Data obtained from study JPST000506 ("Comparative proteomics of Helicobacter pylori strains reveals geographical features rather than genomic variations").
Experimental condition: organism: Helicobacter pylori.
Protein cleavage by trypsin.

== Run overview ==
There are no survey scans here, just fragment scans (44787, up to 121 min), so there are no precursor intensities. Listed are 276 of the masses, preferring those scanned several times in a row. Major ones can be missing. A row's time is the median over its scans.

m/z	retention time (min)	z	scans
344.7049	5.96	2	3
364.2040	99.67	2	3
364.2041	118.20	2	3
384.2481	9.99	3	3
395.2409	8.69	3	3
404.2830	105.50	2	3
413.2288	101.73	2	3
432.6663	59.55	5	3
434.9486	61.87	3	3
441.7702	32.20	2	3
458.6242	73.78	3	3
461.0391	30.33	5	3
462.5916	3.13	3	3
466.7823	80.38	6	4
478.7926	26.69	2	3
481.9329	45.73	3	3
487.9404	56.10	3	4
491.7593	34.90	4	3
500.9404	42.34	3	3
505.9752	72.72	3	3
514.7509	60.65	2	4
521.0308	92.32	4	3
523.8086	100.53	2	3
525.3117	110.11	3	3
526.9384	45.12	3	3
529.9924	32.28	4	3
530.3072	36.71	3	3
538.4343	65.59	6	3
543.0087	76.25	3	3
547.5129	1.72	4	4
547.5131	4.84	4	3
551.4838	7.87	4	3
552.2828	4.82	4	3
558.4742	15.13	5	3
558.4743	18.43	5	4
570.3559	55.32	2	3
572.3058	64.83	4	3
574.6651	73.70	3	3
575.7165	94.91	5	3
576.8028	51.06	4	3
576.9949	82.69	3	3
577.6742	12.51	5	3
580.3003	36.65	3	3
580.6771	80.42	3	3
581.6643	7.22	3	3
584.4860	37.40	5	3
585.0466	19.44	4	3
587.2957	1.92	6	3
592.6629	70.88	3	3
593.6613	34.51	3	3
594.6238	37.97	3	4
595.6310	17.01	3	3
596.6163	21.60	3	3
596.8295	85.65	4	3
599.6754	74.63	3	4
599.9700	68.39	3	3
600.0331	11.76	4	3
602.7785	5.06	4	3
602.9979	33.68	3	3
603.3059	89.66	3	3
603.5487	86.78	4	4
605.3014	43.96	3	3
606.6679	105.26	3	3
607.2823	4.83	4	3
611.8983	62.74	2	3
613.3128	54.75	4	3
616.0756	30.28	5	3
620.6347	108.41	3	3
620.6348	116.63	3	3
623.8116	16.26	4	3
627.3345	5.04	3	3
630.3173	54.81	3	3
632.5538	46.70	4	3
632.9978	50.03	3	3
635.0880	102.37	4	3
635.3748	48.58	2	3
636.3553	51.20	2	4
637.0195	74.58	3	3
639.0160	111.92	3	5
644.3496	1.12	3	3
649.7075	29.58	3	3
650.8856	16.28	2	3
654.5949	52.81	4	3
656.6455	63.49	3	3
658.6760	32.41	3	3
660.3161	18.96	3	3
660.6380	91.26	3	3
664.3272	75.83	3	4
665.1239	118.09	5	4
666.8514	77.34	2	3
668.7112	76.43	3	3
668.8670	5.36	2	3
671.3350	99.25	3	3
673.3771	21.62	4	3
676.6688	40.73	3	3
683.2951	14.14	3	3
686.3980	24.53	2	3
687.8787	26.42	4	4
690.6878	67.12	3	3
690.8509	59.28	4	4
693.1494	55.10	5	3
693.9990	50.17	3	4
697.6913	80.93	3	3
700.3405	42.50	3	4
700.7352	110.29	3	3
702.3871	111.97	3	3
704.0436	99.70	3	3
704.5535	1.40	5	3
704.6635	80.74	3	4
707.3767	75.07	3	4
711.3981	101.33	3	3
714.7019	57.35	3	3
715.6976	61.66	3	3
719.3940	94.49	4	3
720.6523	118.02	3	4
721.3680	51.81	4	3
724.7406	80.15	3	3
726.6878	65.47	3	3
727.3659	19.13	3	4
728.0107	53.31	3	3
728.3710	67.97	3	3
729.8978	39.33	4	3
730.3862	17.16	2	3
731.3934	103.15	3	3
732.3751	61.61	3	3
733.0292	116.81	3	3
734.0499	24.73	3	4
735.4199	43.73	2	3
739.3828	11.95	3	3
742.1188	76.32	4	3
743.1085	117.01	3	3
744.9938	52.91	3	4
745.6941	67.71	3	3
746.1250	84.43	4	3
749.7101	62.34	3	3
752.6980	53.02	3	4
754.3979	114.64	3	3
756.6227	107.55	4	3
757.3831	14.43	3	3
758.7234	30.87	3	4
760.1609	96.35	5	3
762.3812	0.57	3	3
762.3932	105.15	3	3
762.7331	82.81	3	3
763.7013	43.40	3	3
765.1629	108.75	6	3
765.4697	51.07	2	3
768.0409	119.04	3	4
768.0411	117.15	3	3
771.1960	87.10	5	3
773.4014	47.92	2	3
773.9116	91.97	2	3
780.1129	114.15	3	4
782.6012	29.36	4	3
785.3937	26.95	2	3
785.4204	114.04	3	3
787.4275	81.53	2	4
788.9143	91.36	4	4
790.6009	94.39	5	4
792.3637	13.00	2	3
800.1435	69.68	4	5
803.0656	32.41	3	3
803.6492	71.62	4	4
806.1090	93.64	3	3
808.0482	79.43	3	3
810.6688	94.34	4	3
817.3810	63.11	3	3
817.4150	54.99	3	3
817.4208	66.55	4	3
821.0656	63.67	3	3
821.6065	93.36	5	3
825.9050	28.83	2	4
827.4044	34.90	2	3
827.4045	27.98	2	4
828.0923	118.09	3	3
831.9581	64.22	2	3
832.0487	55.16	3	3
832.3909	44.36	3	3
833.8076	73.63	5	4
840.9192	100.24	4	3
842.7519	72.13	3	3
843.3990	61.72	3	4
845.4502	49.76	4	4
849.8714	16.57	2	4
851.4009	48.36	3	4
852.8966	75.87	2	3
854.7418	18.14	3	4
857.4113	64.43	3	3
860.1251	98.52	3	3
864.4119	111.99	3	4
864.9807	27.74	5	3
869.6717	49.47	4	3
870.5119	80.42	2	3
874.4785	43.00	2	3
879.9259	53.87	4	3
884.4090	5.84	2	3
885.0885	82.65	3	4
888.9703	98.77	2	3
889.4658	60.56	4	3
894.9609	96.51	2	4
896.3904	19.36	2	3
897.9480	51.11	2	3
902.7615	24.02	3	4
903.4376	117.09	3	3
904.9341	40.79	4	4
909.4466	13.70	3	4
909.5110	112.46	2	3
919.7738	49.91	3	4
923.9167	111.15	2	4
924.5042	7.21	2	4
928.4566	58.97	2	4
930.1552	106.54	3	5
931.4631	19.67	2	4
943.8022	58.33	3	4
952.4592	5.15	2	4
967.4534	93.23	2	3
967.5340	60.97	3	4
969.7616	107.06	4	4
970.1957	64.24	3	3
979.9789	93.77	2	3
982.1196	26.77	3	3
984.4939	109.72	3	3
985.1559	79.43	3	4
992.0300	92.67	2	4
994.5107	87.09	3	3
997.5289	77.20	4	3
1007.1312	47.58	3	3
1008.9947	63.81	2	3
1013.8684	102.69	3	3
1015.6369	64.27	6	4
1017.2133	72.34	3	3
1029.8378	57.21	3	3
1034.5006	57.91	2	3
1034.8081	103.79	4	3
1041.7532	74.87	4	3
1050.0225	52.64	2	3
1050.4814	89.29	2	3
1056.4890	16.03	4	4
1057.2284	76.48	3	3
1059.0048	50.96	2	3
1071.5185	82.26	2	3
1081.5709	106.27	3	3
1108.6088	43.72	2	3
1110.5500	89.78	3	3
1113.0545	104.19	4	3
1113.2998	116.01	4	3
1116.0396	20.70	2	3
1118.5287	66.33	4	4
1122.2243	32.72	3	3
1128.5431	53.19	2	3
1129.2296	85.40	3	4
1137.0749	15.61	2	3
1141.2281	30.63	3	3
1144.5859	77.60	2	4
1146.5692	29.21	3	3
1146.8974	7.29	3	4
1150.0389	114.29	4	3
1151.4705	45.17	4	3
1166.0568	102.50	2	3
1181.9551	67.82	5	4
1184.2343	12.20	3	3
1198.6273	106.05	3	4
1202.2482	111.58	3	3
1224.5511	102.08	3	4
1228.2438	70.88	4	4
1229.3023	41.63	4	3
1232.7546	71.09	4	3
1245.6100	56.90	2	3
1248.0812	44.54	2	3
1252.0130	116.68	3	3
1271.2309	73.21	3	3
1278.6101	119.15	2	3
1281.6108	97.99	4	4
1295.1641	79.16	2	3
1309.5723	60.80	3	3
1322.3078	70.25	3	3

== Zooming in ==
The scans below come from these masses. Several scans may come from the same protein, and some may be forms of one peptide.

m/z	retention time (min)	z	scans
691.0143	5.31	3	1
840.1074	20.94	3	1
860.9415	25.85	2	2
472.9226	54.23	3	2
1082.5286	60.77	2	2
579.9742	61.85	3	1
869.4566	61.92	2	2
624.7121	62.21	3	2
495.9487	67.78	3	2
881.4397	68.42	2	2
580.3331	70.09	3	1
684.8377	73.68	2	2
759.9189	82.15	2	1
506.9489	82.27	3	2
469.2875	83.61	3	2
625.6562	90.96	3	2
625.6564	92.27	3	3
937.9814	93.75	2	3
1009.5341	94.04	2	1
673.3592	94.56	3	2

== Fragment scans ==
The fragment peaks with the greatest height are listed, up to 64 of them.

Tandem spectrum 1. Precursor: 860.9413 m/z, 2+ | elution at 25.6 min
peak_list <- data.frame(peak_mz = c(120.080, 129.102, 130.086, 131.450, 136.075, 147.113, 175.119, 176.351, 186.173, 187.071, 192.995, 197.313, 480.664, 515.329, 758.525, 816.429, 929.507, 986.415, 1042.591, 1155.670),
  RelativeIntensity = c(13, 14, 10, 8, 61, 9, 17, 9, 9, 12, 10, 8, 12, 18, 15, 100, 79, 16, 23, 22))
Best candidate: GEYSELIIGEDNLIR
Estimated probability: 0.99
Protein: Acyl-[acyl-carrier-protein]--UDP-N-acetylglucosamine O-acyltransferase (lpxA, O25927)
Ion assignments:
ion	m/z
imm. Y	136.075
y1	175.119
b2	187.071
y4	515.329
y7	816.429
y8	929.507
y9	1042.591
y10	1155.670

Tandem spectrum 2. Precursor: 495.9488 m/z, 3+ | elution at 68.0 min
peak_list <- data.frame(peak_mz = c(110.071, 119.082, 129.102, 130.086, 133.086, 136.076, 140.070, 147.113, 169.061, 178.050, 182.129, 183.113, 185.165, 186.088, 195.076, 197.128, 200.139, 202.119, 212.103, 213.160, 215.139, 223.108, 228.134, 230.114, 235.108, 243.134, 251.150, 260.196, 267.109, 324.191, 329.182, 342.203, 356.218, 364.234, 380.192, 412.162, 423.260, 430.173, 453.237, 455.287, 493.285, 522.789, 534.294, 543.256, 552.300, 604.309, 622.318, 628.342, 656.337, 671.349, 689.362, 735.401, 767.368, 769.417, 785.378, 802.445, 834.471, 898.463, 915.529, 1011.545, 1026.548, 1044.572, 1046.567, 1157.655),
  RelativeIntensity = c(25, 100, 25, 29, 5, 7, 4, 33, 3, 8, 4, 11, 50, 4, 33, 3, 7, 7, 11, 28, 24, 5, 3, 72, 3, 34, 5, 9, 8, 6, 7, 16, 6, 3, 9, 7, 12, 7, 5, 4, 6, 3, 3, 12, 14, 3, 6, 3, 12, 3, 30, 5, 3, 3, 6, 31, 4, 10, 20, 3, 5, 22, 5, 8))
Best candidate: TQVLEILHEYLK
Estimated probability: 0.99
Protein: a variant or close relative of DUF386 domain-containing protein (C2842_05305, A0AAC8N1Q8)
Ion assignments:
ion	m/z
imm. H	110.071
y1-H2O	129.102
y1-NH3	130.086
imm. Y	136.076
y1	147.113
int(VL-CO)	185.165
int(QV-CO)	200.139
a2	202.119
b2-H2O	212.103
int(VL)	213.160
int(LE-CO)	215.139
int(QV)	228.134
b2	230.114
int(LE)	243.134
int(LH)	251.150
y2	260.196
int(HE)	267.109
int(VLE-H2O)	324.191
b3	329.182
int(VLE)	342.203
int(LEI)	356.218
int(ILH)	364.234
int(LHE)	380.192
int(HEY-H2O)	412.162
y3	423.260
int(HEY)	430.173
int(VLEI)	455.287
y8 2+	522.789
y4-H2O	534.294
int(LHEY)	543.256
y4	552.300
y5-H2O	671.349
y5	689.362
y6	802.445
y7	915.529
y8	1044.572
y9	1157.655

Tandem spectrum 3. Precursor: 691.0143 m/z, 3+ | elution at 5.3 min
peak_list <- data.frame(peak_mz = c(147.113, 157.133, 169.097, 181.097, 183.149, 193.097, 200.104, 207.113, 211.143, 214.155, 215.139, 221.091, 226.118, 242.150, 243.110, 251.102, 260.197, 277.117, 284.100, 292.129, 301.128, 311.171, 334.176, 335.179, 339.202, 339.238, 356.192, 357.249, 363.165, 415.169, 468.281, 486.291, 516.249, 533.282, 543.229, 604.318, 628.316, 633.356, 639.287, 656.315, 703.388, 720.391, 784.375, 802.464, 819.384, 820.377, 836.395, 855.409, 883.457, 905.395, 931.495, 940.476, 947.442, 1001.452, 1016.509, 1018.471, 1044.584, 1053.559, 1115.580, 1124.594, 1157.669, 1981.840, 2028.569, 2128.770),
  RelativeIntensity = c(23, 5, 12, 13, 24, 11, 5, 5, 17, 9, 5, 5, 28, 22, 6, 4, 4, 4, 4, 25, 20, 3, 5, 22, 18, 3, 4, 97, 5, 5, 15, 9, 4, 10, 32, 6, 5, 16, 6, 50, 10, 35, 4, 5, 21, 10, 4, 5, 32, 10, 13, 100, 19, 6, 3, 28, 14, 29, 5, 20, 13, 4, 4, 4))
Best candidate: YHNQIYQALGYSFEPIK
Estimated probability: 0.99
Protein: IS701 family transposase (BB451_07505, A0AB73QNB7)
Ion assignments:
ion	m/z
y1	147.113
int(PI-CO)	183.149
int(GY-CO)	193.097
int(QA)	200.104
int(PI)	211.143
int(QI-CO)	214.155
int(GY)	221.091
int(QI)	242.150
int(NQ)	243.110
int(YS)	251.102
y2	260.197
int(FE)	277.117
int(YQ)	292.129
b2	301.128
int(LGY)	334.176
y3-H2O	339.238
int(NQI)	356.192
y3	357.249
int(YQA)	363.165
b3	415.169
y4-H2O	468.281
y4	486.291
b4	543.229
a5	628.316
y5	633.356
b5-NH3	639.287
b5	656.315
y6	720.391
b13-H2O 2+	784.375
b6	819.384
b6 M+1	820.377
y7	883.457
y8	940.476
b7	947.442
b8-NH3	1001.452
b8	1018.471
y9	1053.559
y10	1124.594

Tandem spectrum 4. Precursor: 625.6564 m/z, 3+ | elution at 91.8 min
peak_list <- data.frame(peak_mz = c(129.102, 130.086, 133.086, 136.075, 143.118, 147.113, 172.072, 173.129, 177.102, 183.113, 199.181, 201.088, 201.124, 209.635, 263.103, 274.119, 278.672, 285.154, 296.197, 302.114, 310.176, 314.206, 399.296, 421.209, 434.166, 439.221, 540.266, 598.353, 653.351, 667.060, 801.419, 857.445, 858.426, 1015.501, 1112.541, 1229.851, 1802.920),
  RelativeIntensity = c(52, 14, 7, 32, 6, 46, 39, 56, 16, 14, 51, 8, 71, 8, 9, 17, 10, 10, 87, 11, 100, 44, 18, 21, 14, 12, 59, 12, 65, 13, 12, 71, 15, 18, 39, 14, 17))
Best candidate: ISLIGNFDGTGFLTEYK
Estimated probability: 0.99
Protein: Uncharacterized protein (Q9R7I2)
Ion assignments:
ion	m/z
y1-H2O	129.102
y1-NH3	130.086
imm. Y	136.075
y1	147.113
int(GN)	172.072
a2	173.129
b2-H2O	183.113
b2	201.124
int(FD)	263.103
int(IGN)	285.154
b3-H2O	296.197
y2	310.176
b3	314.206
y3-H2O	421.209
int(GNFD)	434.166
y3	439.221
y4	540.266
b6	598.353
y5	653.351
y7	857.445
y9	1015.501
y10-H2O	1112.541

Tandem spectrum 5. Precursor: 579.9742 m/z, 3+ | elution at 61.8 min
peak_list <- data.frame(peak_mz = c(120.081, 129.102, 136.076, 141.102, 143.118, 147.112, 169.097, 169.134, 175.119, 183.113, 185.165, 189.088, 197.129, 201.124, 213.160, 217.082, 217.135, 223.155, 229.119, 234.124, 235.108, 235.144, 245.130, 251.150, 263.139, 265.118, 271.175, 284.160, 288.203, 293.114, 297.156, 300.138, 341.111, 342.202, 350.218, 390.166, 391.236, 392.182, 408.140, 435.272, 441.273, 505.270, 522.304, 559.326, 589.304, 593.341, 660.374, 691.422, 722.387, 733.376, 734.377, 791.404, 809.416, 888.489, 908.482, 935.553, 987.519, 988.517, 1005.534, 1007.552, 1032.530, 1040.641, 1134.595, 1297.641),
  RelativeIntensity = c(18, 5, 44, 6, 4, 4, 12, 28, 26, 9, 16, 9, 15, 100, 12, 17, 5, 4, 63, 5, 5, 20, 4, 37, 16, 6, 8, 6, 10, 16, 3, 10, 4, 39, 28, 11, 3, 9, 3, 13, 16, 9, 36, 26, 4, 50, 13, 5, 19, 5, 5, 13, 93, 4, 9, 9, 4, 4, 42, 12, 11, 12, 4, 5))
Best candidate: DLIVYEPVSEASFLR
Estimated probability: 0.99
Protein: DUF386 domain-containing protein (C2842_05305, A0AAC8N1Q8)
Ion assignments:
ion	m/z
imm. F	120.081
imm. Y	136.076
int(PV-CO)	169.134
y1	175.119
int(IV-CO)	185.165
int(SE-CO)	189.088
int(PV)	197.129
a2	201.124
int(IV)	213.160
int(SE)	217.082
b2	229.119
int(SF)	235.108
int(VY-CO)	235.144
int(VY)	263.139
int(YE-CO)	265.118
y2-NH3	271.175
int(PVS)	284.160
y2	288.203
int(YE)	293.114
b3	342.202
int(YEP)	390.166
int(VYE)	392.182
y3	435.272
b4	441.273
int(IVYE)	505.270
y4	522.304
y5	593.341
y6	722.387
b6	733.376
y7-H2O	791.404
y7	809.416
y8	908.482
y9-H2O	987.519
y9-NH3	988.517
y9	1005.534
y11	1297.641

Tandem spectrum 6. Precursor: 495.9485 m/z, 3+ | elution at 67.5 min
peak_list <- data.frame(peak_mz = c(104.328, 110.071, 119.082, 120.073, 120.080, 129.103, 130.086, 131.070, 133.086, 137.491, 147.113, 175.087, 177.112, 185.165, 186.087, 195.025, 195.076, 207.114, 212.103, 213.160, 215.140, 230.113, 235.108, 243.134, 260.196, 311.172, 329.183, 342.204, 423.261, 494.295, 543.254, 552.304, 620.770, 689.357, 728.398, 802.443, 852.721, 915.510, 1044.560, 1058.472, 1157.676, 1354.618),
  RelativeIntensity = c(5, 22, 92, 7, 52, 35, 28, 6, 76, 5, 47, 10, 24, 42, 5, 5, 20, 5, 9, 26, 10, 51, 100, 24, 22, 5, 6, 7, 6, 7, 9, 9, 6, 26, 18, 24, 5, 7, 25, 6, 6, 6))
Same precursor as scan 2. The peaks in common include scan 2's y2, y3, y4, y5, y6, y7, y8 and y9.
Best candidate: TQVLEILHEYLK
Estimated probability: 0.99
Protein: a variant or close relative of DUF386 domain-containing protein (C2842_05305, A0AAC8N1Q8)
Ion assignments:
ion	m/z
imm. H	110.071
y1-H2O	129.103
y1-NH3	130.086
y1	147.113
b2-H2O	212.103
b2	230.113
y2	260.196
b3-H2O	311.172
b3	329.183
int(VLE)	342.204
y3	423.261
int(LHEY)	543.254
y4	552.304
y5	689.357
y6	802.443
y7	915.510
y8	1044.560
y9	1157.676

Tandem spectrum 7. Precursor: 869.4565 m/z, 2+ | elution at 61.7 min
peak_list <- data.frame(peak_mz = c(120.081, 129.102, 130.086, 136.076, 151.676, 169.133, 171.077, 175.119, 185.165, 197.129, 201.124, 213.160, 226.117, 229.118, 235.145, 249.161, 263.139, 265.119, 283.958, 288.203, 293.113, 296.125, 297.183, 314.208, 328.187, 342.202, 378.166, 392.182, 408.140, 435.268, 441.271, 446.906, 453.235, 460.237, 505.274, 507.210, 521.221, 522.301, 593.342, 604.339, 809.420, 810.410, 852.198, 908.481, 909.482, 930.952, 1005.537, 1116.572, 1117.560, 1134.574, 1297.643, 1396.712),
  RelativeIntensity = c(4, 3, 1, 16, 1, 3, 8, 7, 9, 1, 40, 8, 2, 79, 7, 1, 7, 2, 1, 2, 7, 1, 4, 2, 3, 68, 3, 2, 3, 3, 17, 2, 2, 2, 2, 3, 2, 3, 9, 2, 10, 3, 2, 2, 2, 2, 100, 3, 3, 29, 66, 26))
The same neutral mass as scan 5, at another charge and at about the same time. Recurring here: scan 5's y2, y3, y4, y5, y7, y8, y9 and y11.
Best candidate: DLIVYEPVSEASFLR
Estimated probability: 0.99
Protein: DUF386 domain-containing protein (C2842_05305, A0AAC8N1Q8)
Ion assignments:
ion	m/z
imm. F	120.081
imm. Y	136.076
int(PV-CO)	169.133
y1	175.119
int(IV-CO)	185.165
int(PV)	197.129
a2	201.124
int(IV)	213.160
b2	229.118
int(VY-CO)	235.145
int(VY)	263.139
int(YE-CO)	265.119
y2	288.203
int(YE)	293.113
a3	314.208
b3	342.202
int(VYE)	392.182
y3	435.268
b4	441.271
y4-NH3	505.274
y4	522.301
y5	593.342
b5	604.339
y7	809.420
y7 M+1	810.410
y8	908.481
y8 M+1	909.482
y9	1005.537
y10-H2O	1116.572
y10-NH3	1117.560
y10	1134.574
y11	1297.643
y12	1396.712

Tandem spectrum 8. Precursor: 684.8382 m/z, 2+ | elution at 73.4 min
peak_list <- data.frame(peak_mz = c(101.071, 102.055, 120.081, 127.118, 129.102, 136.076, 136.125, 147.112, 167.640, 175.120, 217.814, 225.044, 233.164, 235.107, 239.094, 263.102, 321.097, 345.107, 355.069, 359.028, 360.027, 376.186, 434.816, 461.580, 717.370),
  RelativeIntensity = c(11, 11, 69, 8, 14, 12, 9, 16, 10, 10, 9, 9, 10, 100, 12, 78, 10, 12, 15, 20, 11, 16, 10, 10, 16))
Best candidate: DFIFEIDNDLK
Estimated probability: 0.90
Protein: DNA methyltransferase/restriction endonuclease M/R.HpyAXII (hpyAXIIM/R, B6ED47)
Ion assignments:
ion	m/z
imm. E	102.055
imm. F	120.081
y1-H2O	129.102
y1	147.112
a2	235.107
b2	263.102
int(DND)	345.107
b3	376.186
y6	717.370

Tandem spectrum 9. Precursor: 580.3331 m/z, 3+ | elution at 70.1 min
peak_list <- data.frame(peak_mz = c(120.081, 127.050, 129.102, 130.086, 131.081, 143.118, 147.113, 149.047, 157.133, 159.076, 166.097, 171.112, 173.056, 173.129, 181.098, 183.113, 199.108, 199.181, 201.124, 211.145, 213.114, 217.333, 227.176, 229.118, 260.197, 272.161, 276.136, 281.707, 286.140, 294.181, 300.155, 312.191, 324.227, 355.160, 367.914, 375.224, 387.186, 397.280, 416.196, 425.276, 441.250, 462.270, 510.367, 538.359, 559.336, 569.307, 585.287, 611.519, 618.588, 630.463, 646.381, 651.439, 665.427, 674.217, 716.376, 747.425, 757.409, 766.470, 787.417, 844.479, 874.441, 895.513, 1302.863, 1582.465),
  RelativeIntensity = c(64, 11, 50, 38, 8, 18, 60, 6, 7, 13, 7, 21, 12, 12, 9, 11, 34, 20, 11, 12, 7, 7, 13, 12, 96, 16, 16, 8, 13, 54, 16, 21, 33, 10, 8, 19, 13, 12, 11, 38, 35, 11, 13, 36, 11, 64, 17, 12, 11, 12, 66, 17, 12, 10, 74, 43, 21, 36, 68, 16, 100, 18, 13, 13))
Best candidate: TPLLLLDEPTSALDLK
Estimated probability: 0.98
Protein: Probable iron chelatin transport ATP-binding protein HP_0888 (HP_0888, O05732) (or a close relative)
Ion assignments:
ion	m/z
y1-H2O	129.102
y1-NH3	130.086
int(SA-CO)	131.081
y1	147.113
int(SA)	159.076
a2	171.112
b2-H2O	181.098
b2	199.108
int(LL-CO)	199.181
int(LD-CO)	201.124
int(PL)	211.145
int(LL)	227.176
int(LD)	229.118
y2	260.197
int(SAL)	272.161
int(PTS)	286.140
b3-H2O	294.181
int(ALD)	300.155
b3	312.191
int(PLL)	324.227
y3	375.224
int(SALD)	387.186
a4	397.280
b4	425.276
a5	510.367
b5	538.359
int(PTSALD)	585.287
y6	646.381
b6	651.439
int(PLLLLD)	665.427
y7	747.425
b7	766.470
y8	844.479
b8	895.513

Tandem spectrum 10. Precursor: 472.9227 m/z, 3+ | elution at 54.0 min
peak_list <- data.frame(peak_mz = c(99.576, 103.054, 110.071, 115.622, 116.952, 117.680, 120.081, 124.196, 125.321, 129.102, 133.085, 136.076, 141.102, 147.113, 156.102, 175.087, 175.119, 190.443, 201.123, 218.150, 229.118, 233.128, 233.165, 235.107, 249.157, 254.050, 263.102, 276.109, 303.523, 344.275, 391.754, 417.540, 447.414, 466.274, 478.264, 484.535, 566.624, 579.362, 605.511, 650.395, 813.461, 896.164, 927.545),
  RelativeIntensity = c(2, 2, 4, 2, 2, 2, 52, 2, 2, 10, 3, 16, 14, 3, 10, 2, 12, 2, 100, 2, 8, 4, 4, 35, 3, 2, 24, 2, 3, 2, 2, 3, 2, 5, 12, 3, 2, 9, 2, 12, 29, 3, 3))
Best candidate: DIDFIYALYKR
Estimated probability: 0.99
Protein: Acyl-[acyl-carrier-protein]--UDP-N-acetylglucosamine O-acyltransferase (lpxA, O25927)
Ion assignments:
ion	m/z
imm. F	120.081
imm. Y	136.076
y1	175.119
a2	201.123
b2	229.118
int(YA)	235.107
int(DF)	263.102
y3	466.274
y4	579.362
y5	650.395
y6	813.461

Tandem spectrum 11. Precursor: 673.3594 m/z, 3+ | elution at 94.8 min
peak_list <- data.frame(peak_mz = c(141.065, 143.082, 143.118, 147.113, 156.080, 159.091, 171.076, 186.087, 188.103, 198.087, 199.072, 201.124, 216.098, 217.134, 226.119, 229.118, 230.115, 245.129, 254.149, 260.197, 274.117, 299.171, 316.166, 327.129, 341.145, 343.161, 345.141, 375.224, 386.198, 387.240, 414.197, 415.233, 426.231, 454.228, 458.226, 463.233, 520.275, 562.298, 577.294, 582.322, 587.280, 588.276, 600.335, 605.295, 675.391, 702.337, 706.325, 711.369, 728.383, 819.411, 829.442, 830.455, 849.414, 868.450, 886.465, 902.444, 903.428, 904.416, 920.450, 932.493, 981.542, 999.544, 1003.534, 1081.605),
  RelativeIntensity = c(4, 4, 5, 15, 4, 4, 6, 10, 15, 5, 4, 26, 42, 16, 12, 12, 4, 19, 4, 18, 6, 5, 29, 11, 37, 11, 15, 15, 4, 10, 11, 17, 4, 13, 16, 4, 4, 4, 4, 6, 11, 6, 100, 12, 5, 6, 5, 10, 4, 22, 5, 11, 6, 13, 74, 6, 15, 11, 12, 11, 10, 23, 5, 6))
Best candidate: NTEIFPFAVLGTQPQDLK
Estimated probability: 0.99
Protein: Acyl-[acyl-carrier-protein]--UDP-N-acetylglucosamine O-acyltransferase (lpxA, O25927)
Ion assignments:
ion	m/z
y1	147.113
a2	188.103
b2-H2O	198.087
b2-NH3	199.072
int(DL-CO)	201.124
b2	216.098
int(FP-CO)	217.134
int(QP)	226.119
int(DL)	229.118
int(TQ)	230.115
int(FP)	245.129
y2	260.197
int(PFA)	316.166
b3-H2O	327.129
int(PQD)	341.145
b3	345.141
y3	375.224
int(PFAV)	415.233
int(PQDL)	454.228
b4	458.226
int(FPFA)	463.233
a5	577.294
y5-H2O	582.322
b5-H2O	587.280
b5-H2O M+1	588.276
y5	600.335
b5	605.295
y6-NH3	711.369
y7	829.442
b7	849.414
y8-H2O	868.450
y8	886.465
b8-H2O	902.444
b8-NH3	903.428
b8	920.450
y9-H2O	981.542
y9	999.544

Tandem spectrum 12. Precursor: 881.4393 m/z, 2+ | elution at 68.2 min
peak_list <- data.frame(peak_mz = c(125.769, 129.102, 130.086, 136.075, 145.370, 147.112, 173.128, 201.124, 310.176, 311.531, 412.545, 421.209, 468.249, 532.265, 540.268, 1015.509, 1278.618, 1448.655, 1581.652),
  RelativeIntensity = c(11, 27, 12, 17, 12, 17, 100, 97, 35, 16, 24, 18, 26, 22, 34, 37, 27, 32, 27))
Compared with scan 4, this peptide measures about 113.08 Da lighter. Recurring here: that scan's y1, y2, y4 and y9. Moved by the same mass: scan 4's b3 to 201.124 (b2 here).
Best candidate: SLIGNFDGTGFLTEYK
Estimated probability: 0.90
Protein: Uncharacterized protein (Q9R7I2)
Ion assignments:
ion	m/z
y1-H2O	129.102
y1-NH3	130.086
imm. Y	136.075
y1	147.112
a2	173.128
b2	201.124
y2	310.176
y3-H2O	421.209
b5-NH3	468.249
y4	540.268
y9	1015.509
y13	1448.655

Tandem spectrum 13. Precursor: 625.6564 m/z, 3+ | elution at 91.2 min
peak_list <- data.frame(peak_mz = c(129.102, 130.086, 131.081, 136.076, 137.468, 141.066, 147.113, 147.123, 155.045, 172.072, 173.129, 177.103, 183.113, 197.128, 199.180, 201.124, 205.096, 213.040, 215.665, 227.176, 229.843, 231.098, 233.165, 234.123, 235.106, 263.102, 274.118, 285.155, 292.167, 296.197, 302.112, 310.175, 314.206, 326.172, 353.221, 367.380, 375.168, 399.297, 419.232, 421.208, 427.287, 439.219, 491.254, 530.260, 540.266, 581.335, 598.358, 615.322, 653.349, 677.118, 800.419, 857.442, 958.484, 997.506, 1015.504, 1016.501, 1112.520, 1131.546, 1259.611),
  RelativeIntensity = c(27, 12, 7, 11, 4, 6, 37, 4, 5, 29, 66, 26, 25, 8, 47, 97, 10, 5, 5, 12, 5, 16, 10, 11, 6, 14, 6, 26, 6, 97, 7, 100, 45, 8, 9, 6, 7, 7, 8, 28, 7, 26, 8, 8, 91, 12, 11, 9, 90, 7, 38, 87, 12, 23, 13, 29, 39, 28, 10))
Same precursor as scan 4. Recurring here: that scan's b6, y1, y2, y3, y4, y5, y7 and y9.
Best candidate: ISLIGNFDGTGFLTEYK
Estimated probability: 0.99
Protein: Uncharacterized protein (Q9R7I2)
Ion assignments:
ion	m/z
y1-H2O	129.102
y1-NH3	130.086
imm. Y	136.076
y1	147.113
int(GN)	172.072
a2	173.129
int(GF-CO)	177.103
b2-H2O	183.113
int(LI-CO)	199.180
b2	201.124
int(GF)	205.096
int(LI)	227.176
int(TE)	231.098
int(FD-CO)	235.106
int(FD)	263.102
int(IGN)	285.155
y2-H2O	292.167
b3-H2O	296.197
y2	310.175
b3	314.206
a4	399.297
int(TGFL)	419.232
y3-H2O	421.208
b4	427.287
y3	439.219
int(FLTE)	491.254
y4	540.266
b6-NH3	581.335
b6	598.358
y5	653.349
y6	800.419
y7	857.442
y8	958.484
y9-H2O	997.506
y9	1015.504
y10-H2O	1112.520
y11-H2O	1259.611

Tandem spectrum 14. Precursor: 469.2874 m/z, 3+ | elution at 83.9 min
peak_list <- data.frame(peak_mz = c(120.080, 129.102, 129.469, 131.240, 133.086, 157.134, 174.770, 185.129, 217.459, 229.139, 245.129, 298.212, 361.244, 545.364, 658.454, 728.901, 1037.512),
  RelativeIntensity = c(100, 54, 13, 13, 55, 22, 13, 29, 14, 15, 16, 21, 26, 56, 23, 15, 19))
Best candidate: EKFPFVIALLTK
Estimated probability: 0.90
Protein: IS701 family transposase (BB451_07505, A0AB73QNB7)
Ion assignments:
ion	m/z
imm. F	120.080
y1-H2O	129.102
int(IA-CO)	157.134
int(IA)	185.129
int(FP)	245.129
int(IAL)	298.212
y3	361.244
y5	545.364
y6	658.454

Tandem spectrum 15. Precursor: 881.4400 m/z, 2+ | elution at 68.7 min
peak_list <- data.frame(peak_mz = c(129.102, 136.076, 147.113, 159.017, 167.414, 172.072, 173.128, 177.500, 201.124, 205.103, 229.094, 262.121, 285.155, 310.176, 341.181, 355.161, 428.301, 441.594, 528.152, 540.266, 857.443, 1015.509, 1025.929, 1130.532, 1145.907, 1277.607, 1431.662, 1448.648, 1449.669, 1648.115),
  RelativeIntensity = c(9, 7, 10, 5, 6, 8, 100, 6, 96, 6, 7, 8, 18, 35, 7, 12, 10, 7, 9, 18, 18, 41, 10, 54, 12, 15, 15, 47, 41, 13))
Same precursor as scan 12. Shared peaks include that scan's b2, y1, y2, y4 and y9.
Best candidate: SLIGNFDGTGFLTEYK
Estimated probability: 0.99
Protein: Uncharacterized protein (Q9R7I2)
Ion assignments:
ion	m/z
y1-H2O	129.102
imm. Y	136.076
y1	147.113
int(GN)	172.072
a2	173.128
b2	201.124
int(NF)	262.121
int(IGN)	285.155
y2	310.176
y4	540.266
y7	857.443
y9	1015.509
y10	1130.532
y11	1277.607

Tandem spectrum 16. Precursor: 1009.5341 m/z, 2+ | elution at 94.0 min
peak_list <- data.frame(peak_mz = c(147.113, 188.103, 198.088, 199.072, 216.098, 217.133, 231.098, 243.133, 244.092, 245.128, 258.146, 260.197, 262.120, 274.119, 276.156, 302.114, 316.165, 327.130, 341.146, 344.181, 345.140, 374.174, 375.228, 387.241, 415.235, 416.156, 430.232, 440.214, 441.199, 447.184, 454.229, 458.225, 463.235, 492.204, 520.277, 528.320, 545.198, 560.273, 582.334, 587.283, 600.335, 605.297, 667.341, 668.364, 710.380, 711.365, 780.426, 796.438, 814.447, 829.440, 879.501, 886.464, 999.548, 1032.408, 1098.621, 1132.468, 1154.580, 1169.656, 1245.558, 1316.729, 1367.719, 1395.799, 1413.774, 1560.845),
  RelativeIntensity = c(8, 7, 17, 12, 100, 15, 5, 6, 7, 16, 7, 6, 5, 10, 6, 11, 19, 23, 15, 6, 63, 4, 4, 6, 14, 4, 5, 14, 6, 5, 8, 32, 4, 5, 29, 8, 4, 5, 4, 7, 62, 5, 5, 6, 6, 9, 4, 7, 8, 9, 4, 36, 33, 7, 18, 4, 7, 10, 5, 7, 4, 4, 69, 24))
Same neutral mass as scan 11, at another charge. The peaks in common include scan 11's b5, y1, y2, y3, y5, y7, y8 and y9.
Best candidate: NTEIFPFAVLGTQPQDLK
Estimated probability: 0.99
Protein: Acyl-[acyl-carrier-protein]--UDP-N-acetylglucosamine O-acyltransferase (lpxA, O25927)
Ion assignments:
ion	m/z
y1	147.113
a2	188.103
b2-H2O	198.088
b2-NH3	199.072
b2	216.098
int(FP-CO)	217.133
int(TE)	231.098
int(EI)	243.133
int(QD)	244.092
int(FP)	245.128
y2	260.197
int(PFA)	316.165
b3-H2O	327.130
int(PQD)	341.146
int(TEI)	344.181
b3	345.140
y3	375.228
int(PFAV)	415.235
a4	430.232
b4-H2O	440.214
b4-NH3	441.199
int(PQDL)	454.229
b4	458.225
int(FPFA)	463.235
int(PFAVL)	528.320
b5-H2O	587.283
y5	600.335
b5	605.297
y6-H2O	710.380
y6-NH3	711.365
y7	829.440
y8	886.464
y9	999.548
y10	1098.621
y11	1169.656
y12	1316.729
y13	1413.774
y14	1560.845

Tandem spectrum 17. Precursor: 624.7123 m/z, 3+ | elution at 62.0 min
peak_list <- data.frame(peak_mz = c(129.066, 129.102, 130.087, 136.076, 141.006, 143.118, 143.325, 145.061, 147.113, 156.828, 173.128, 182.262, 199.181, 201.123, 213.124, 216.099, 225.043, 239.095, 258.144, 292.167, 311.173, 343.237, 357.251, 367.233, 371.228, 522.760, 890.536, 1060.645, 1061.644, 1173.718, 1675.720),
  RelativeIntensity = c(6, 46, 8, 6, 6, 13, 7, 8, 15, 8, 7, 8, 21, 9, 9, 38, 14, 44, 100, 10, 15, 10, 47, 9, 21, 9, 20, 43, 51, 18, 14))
Best candidate: SGLILSQIGLLEYKPLK
Estimated probability: 0.99
Protein: a variant or close relative of IS701 family transposase (BB451_07505, A0AB73QNB7)
Ion assignments:
ion	m/z
y1-H2O	129.102
y1-NH3	130.087
imm. Y	136.076
b2	145.061
y1	147.113
int(LS-CO)	173.128
int(LS)	201.123
int(SQ)	216.099
b3	258.144
int(YK)	292.167
a4	343.237
y3	357.251
b4	371.228
y7	890.536
y9	1060.645
y9 M+1	1061.644
y10	1173.718

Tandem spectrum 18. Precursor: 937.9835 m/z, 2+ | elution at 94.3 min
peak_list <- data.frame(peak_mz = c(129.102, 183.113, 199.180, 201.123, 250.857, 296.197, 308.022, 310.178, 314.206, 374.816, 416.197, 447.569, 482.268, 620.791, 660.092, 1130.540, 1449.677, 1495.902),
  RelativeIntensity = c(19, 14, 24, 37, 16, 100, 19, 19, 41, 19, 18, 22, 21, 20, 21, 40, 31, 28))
Same neutral mass as scan 4, at another charge, but 3 min later. Shared peaks include scan 4's b2, b3 and y2.
Best candidate: ISLIGNFDGTGFLTEYK
Estimated probability: 0.90
Protein: Uncharacterized protein (Q9R7I2)
Ion assignments:
ion	m/z
y1-H2O	129.102
b2-H2O	183.113
b2	201.123
b3-H2O	296.197
y2	310.178
b3	314.206
y10	1130.540

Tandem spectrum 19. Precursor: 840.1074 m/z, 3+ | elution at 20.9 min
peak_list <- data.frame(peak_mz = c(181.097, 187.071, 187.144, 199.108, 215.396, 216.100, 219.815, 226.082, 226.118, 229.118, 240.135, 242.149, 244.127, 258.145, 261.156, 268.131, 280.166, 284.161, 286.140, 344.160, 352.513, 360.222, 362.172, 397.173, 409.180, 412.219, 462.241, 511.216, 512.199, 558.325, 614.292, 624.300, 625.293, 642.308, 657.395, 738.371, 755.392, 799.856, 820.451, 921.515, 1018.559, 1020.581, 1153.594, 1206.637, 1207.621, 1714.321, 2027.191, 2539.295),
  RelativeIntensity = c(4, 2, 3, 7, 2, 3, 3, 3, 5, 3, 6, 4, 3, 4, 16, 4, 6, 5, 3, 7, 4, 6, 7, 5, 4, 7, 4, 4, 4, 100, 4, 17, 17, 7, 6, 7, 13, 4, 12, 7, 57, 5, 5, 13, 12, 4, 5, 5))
Best candidate: EGVENLLQNTTISTPTYVPTVNK
Estimated probability: 0.99
Protein: IS701 family transposase (BB451_07505, A0AB73QNB7)
Ion assignments:
ion	m/z
int(TP-H2O)	181.097
b2	187.071
int(TP)	199.108
int(NT)	216.100
int(VE)	229.118
int(LQ)	242.149
y2-NH3	244.127
a3	258.145
y2	261.156
b3-H2O	268.131
b3	286.140
int(QNT)	344.160
y3	360.222
int(PTY)	362.172
b4-H2O	397.173
int(PTVN)	412.219
b5-H2O	511.216
b5-NH3	512.199
y5	558.325
b6-H2O	624.300
b6	642.308
y6	657.395
b7-NH3	738.371
b7	755.392
y7	820.451
y8	921.515
y9	1018.559
y11	1206.637
y11 M+1	1207.621

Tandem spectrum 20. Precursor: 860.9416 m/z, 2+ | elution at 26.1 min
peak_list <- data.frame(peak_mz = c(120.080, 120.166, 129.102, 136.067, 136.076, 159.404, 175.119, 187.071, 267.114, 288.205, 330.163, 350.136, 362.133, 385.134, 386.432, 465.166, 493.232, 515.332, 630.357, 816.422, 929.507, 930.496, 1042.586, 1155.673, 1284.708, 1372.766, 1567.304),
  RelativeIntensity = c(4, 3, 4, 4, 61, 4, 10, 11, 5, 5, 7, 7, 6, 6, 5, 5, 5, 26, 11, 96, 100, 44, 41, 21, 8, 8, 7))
The same precursor as scan 1. Recurring here: scan 1's b2, y1, y4, y7, y8, y9 and y10.
Best candidate: GEYSELIIGEDNLIR
Estimated probability: 0.99
Protein: Acyl-[acyl-carrier-protein]--UDP-N-acetylglucosamine O-acyltransferase (lpxA, O25927)
Ion assignments:
ion	m/z
imm. Y	136.076
y1	175.119
b2	187.071
y2	288.205
int(SEL)	330.163
b3	350.136
int(YSEL)	493.232
y4	515.332
y5	630.357
y7	816.422
y8	929.507
y8 M+1	930.496
y9	1042.586
y10	1155.673
y11	1284.708

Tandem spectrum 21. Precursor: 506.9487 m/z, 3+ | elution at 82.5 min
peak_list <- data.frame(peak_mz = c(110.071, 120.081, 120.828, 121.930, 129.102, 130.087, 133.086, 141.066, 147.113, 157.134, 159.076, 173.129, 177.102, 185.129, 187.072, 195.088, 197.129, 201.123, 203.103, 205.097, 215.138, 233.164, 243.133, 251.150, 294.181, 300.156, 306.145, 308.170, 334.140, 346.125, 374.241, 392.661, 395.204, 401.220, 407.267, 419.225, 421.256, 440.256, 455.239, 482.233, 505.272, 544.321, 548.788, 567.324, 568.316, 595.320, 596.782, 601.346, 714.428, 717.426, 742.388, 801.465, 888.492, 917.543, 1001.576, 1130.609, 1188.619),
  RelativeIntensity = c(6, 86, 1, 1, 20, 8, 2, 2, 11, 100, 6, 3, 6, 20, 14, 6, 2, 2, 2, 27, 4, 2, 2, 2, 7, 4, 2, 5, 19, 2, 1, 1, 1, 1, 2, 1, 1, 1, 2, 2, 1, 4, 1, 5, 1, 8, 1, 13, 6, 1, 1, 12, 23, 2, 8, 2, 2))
Best candidate: AIFGELSSLGHLFK
Estimated probability: 0.99
Protein: DUF386 domain-containing protein (C2842_05305, A0AAC8N1Q8)
Ion assignments:
ion	m/z
imm. H	110.071
imm. F	120.081
y1-H2O	129.102
y1-NH3	130.087
y1	147.113
a2	157.134
int(GE-CO)	159.076
int(LS-CO)	173.129
int(FG-CO)	177.102
b2	185.129
int(GE)	187.072
int(GH)	195.088
int(LS)	201.123
int(FG)	205.097
int(EL-CO)	215.138
int(EL)	243.133
int(HL)	251.150
y2	294.181
int(GEL)	300.156
int(LGH)	308.170
int(FGE)	334.140
int(SLGH)	395.204
y3	407.267
int(LGHL)	421.256
int(GHLF)	455.239
y4	544.321
y5	601.346
y6	714.428
y7	801.465
y8	888.492
y9	1001.576
y10	1130.609

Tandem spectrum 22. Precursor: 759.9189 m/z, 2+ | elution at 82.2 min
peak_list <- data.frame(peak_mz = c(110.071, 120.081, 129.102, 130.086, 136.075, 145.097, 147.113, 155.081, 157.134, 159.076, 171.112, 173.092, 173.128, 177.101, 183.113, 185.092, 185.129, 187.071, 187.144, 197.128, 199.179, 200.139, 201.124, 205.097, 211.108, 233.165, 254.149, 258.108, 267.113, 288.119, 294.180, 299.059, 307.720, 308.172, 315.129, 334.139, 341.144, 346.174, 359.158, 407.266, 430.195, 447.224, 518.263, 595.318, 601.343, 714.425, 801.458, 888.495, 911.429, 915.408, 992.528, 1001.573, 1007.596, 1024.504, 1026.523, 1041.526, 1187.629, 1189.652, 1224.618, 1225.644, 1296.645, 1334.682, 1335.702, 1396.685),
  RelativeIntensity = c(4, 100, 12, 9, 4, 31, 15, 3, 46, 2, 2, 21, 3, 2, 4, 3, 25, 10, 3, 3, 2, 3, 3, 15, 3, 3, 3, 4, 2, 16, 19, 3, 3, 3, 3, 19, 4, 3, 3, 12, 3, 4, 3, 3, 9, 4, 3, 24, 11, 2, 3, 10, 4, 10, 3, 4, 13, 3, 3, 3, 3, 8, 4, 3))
The same neutral mass as scan 21, at another charge and at about the same time. Recurring here: scan 21's y1, y2, y3, y5, y6, y7, y8 and y9.
Best candidate: AIFGELSSLGHLFK
Estimated probability: 0.99
Protein: DUF386 domain-containing protein (C2842_05305, A0AAC8N1Q8)
Ion assignments:
ion	m/z
imm. H	110.071
imm. F	120.081
y1-H2O	129.102
y1-NH3	130.086
y1	147.113
a2	157.134
int(GE-CO)	159.076
int(LG)	171.112
int(LS-CO)	173.128
int(FG-CO)	177.101
int(LS-H2O)	183.113
b2	185.129
int(GE)	187.071
int(LS)	201.124
int(FG)	205.097
y2	294.180
int(LGH)	308.172
int(FGE)	334.139
y3	407.266
int(IFGE)	447.224
b5	518.263
y5	601.343
y6	714.425
y7	801.458
y8	888.495
y9	1001.573
y11	1187.629
b12	1225.644
y12	1334.682
y12 M+1	1335.702

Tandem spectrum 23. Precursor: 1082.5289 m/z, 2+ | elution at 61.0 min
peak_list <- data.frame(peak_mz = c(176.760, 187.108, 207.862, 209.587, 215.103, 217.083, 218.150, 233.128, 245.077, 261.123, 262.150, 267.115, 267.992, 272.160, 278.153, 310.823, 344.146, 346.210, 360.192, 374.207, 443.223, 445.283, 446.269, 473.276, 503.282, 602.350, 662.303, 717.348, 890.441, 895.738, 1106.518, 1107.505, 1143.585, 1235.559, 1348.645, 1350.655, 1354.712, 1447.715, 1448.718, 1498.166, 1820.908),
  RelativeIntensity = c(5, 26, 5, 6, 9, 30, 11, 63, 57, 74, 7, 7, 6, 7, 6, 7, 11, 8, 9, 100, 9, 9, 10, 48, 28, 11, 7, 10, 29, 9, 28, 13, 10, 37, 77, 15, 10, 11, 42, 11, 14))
Best candidate: DEVPYLVLETDC(cam)QVGDIAK
Estimated probability: 0.99
Protein: a variant or close relative of Uncharacterized protein (Q9R7I2)
Ion assignments:
ion	m/z
a2	217.083
y2	218.150
int(PY-CO)	233.128
b2	245.077
int(PY)	261.123
b3	344.146
int(VPY)	360.192
int(PYL)	374.207
int(VPYL)	473.276
y5	503.282
y6	602.350
b6	717.348
y8	890.441
y10	1106.518
y10 M+1	1107.505
y11	1235.559
y12	1348.645
y13	1447.715
y16	1820.908

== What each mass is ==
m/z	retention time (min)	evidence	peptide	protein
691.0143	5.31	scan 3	YHNQIYQALGYSFEPIK	IS701 family transposase (A0AB73QNB7)
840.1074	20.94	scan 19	EGVENLLQNTTISTPTYVPTVNK	IS701 family transposase (A0AB73QNB7)
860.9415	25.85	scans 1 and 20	GEYSELIIGEDNLIR	lpxA
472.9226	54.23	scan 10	DIDFIYALYKR	lpxA
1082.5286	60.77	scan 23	DEVPYLVLETDC(cam)QVGDIAK	a variant or close relative of Uncharacterized protein (Q9R7I2)
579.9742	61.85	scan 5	DLIVYEPVSEASFLR	DUF386 domain-containing protein (A0AAC8N1Q8)
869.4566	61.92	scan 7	DLIVYEPVSEASFLR	DUF386 domain-containing protein (A0AAC8N1Q8)
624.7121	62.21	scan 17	SGLILSQIGLLEYKPLK	a variant or close relative of IS701 family transposase (A0AB73QNB7)
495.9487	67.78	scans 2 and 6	TQVLEILHEYLK	a variant or close relative of DUF386 domain-containing protein (A0AAC8N1Q8)
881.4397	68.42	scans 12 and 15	SLIGNFDGTGFLTEYK	Uncharacterized protein (Q9R7I2)
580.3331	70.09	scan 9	TPLLLLDEPTSALDLK	HP_0888 (or a close relative)
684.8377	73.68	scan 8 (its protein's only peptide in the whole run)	DFIFEIDNDLK	hpyAXIIM/R (rests on one peptide)
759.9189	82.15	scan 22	AIFGELSSLGHLFK	DUF386 domain-containing protein (A0AAC8N1Q8)
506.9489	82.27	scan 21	AIFGELSSLGHLFK	DUF386 domain-containing protein (A0AAC8N1Q8)
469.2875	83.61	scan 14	EKFPFVIALLTK	IS701 family transposase (A0AB73QNB7)
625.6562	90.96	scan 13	ISLIGNFDGTGFLTEYK	Uncharacterized protein (Q9R7I2)
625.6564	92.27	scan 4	ISLIGNFDGTGFLTEYK	Uncharacterized protein (Q9R7I2)
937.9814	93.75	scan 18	ISLIGNFDGTGFLTEYK	Uncharacterized protein (Q9R7I2)
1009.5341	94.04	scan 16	NTEIFPFAVLGTQPQDLK	lpxA
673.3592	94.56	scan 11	NTEIFPFAVLGTQPQDLK	lpxA

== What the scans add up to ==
- Scans 1, 10, 11, 16 and 20: 3 peptides of Acyl-[acyl-carrier-protein]--UDP-N-acetylglucosamine O-acyltransferase (lpxA, O25927). These scans cover residues 55-72, 75-89 and 206-216 of its 270 residues.
- Scans 2, 5, 6, 7, 21 and 22: 3 peptides of DUF386 domain-containing protein (C2842_05305, A0AAC8N1Q8) or of its close relatives.
- Scans 3, 14, 17 and 19: 4 peptides of IS701 family transposase (BB451_07505, A0AB73QNB7) or of its close relatives.
- Scans 4, 12, 13, 15, 18 and 23: 3 peptides of Uncharacterized protein (Q9R7I2) or of its close relatives.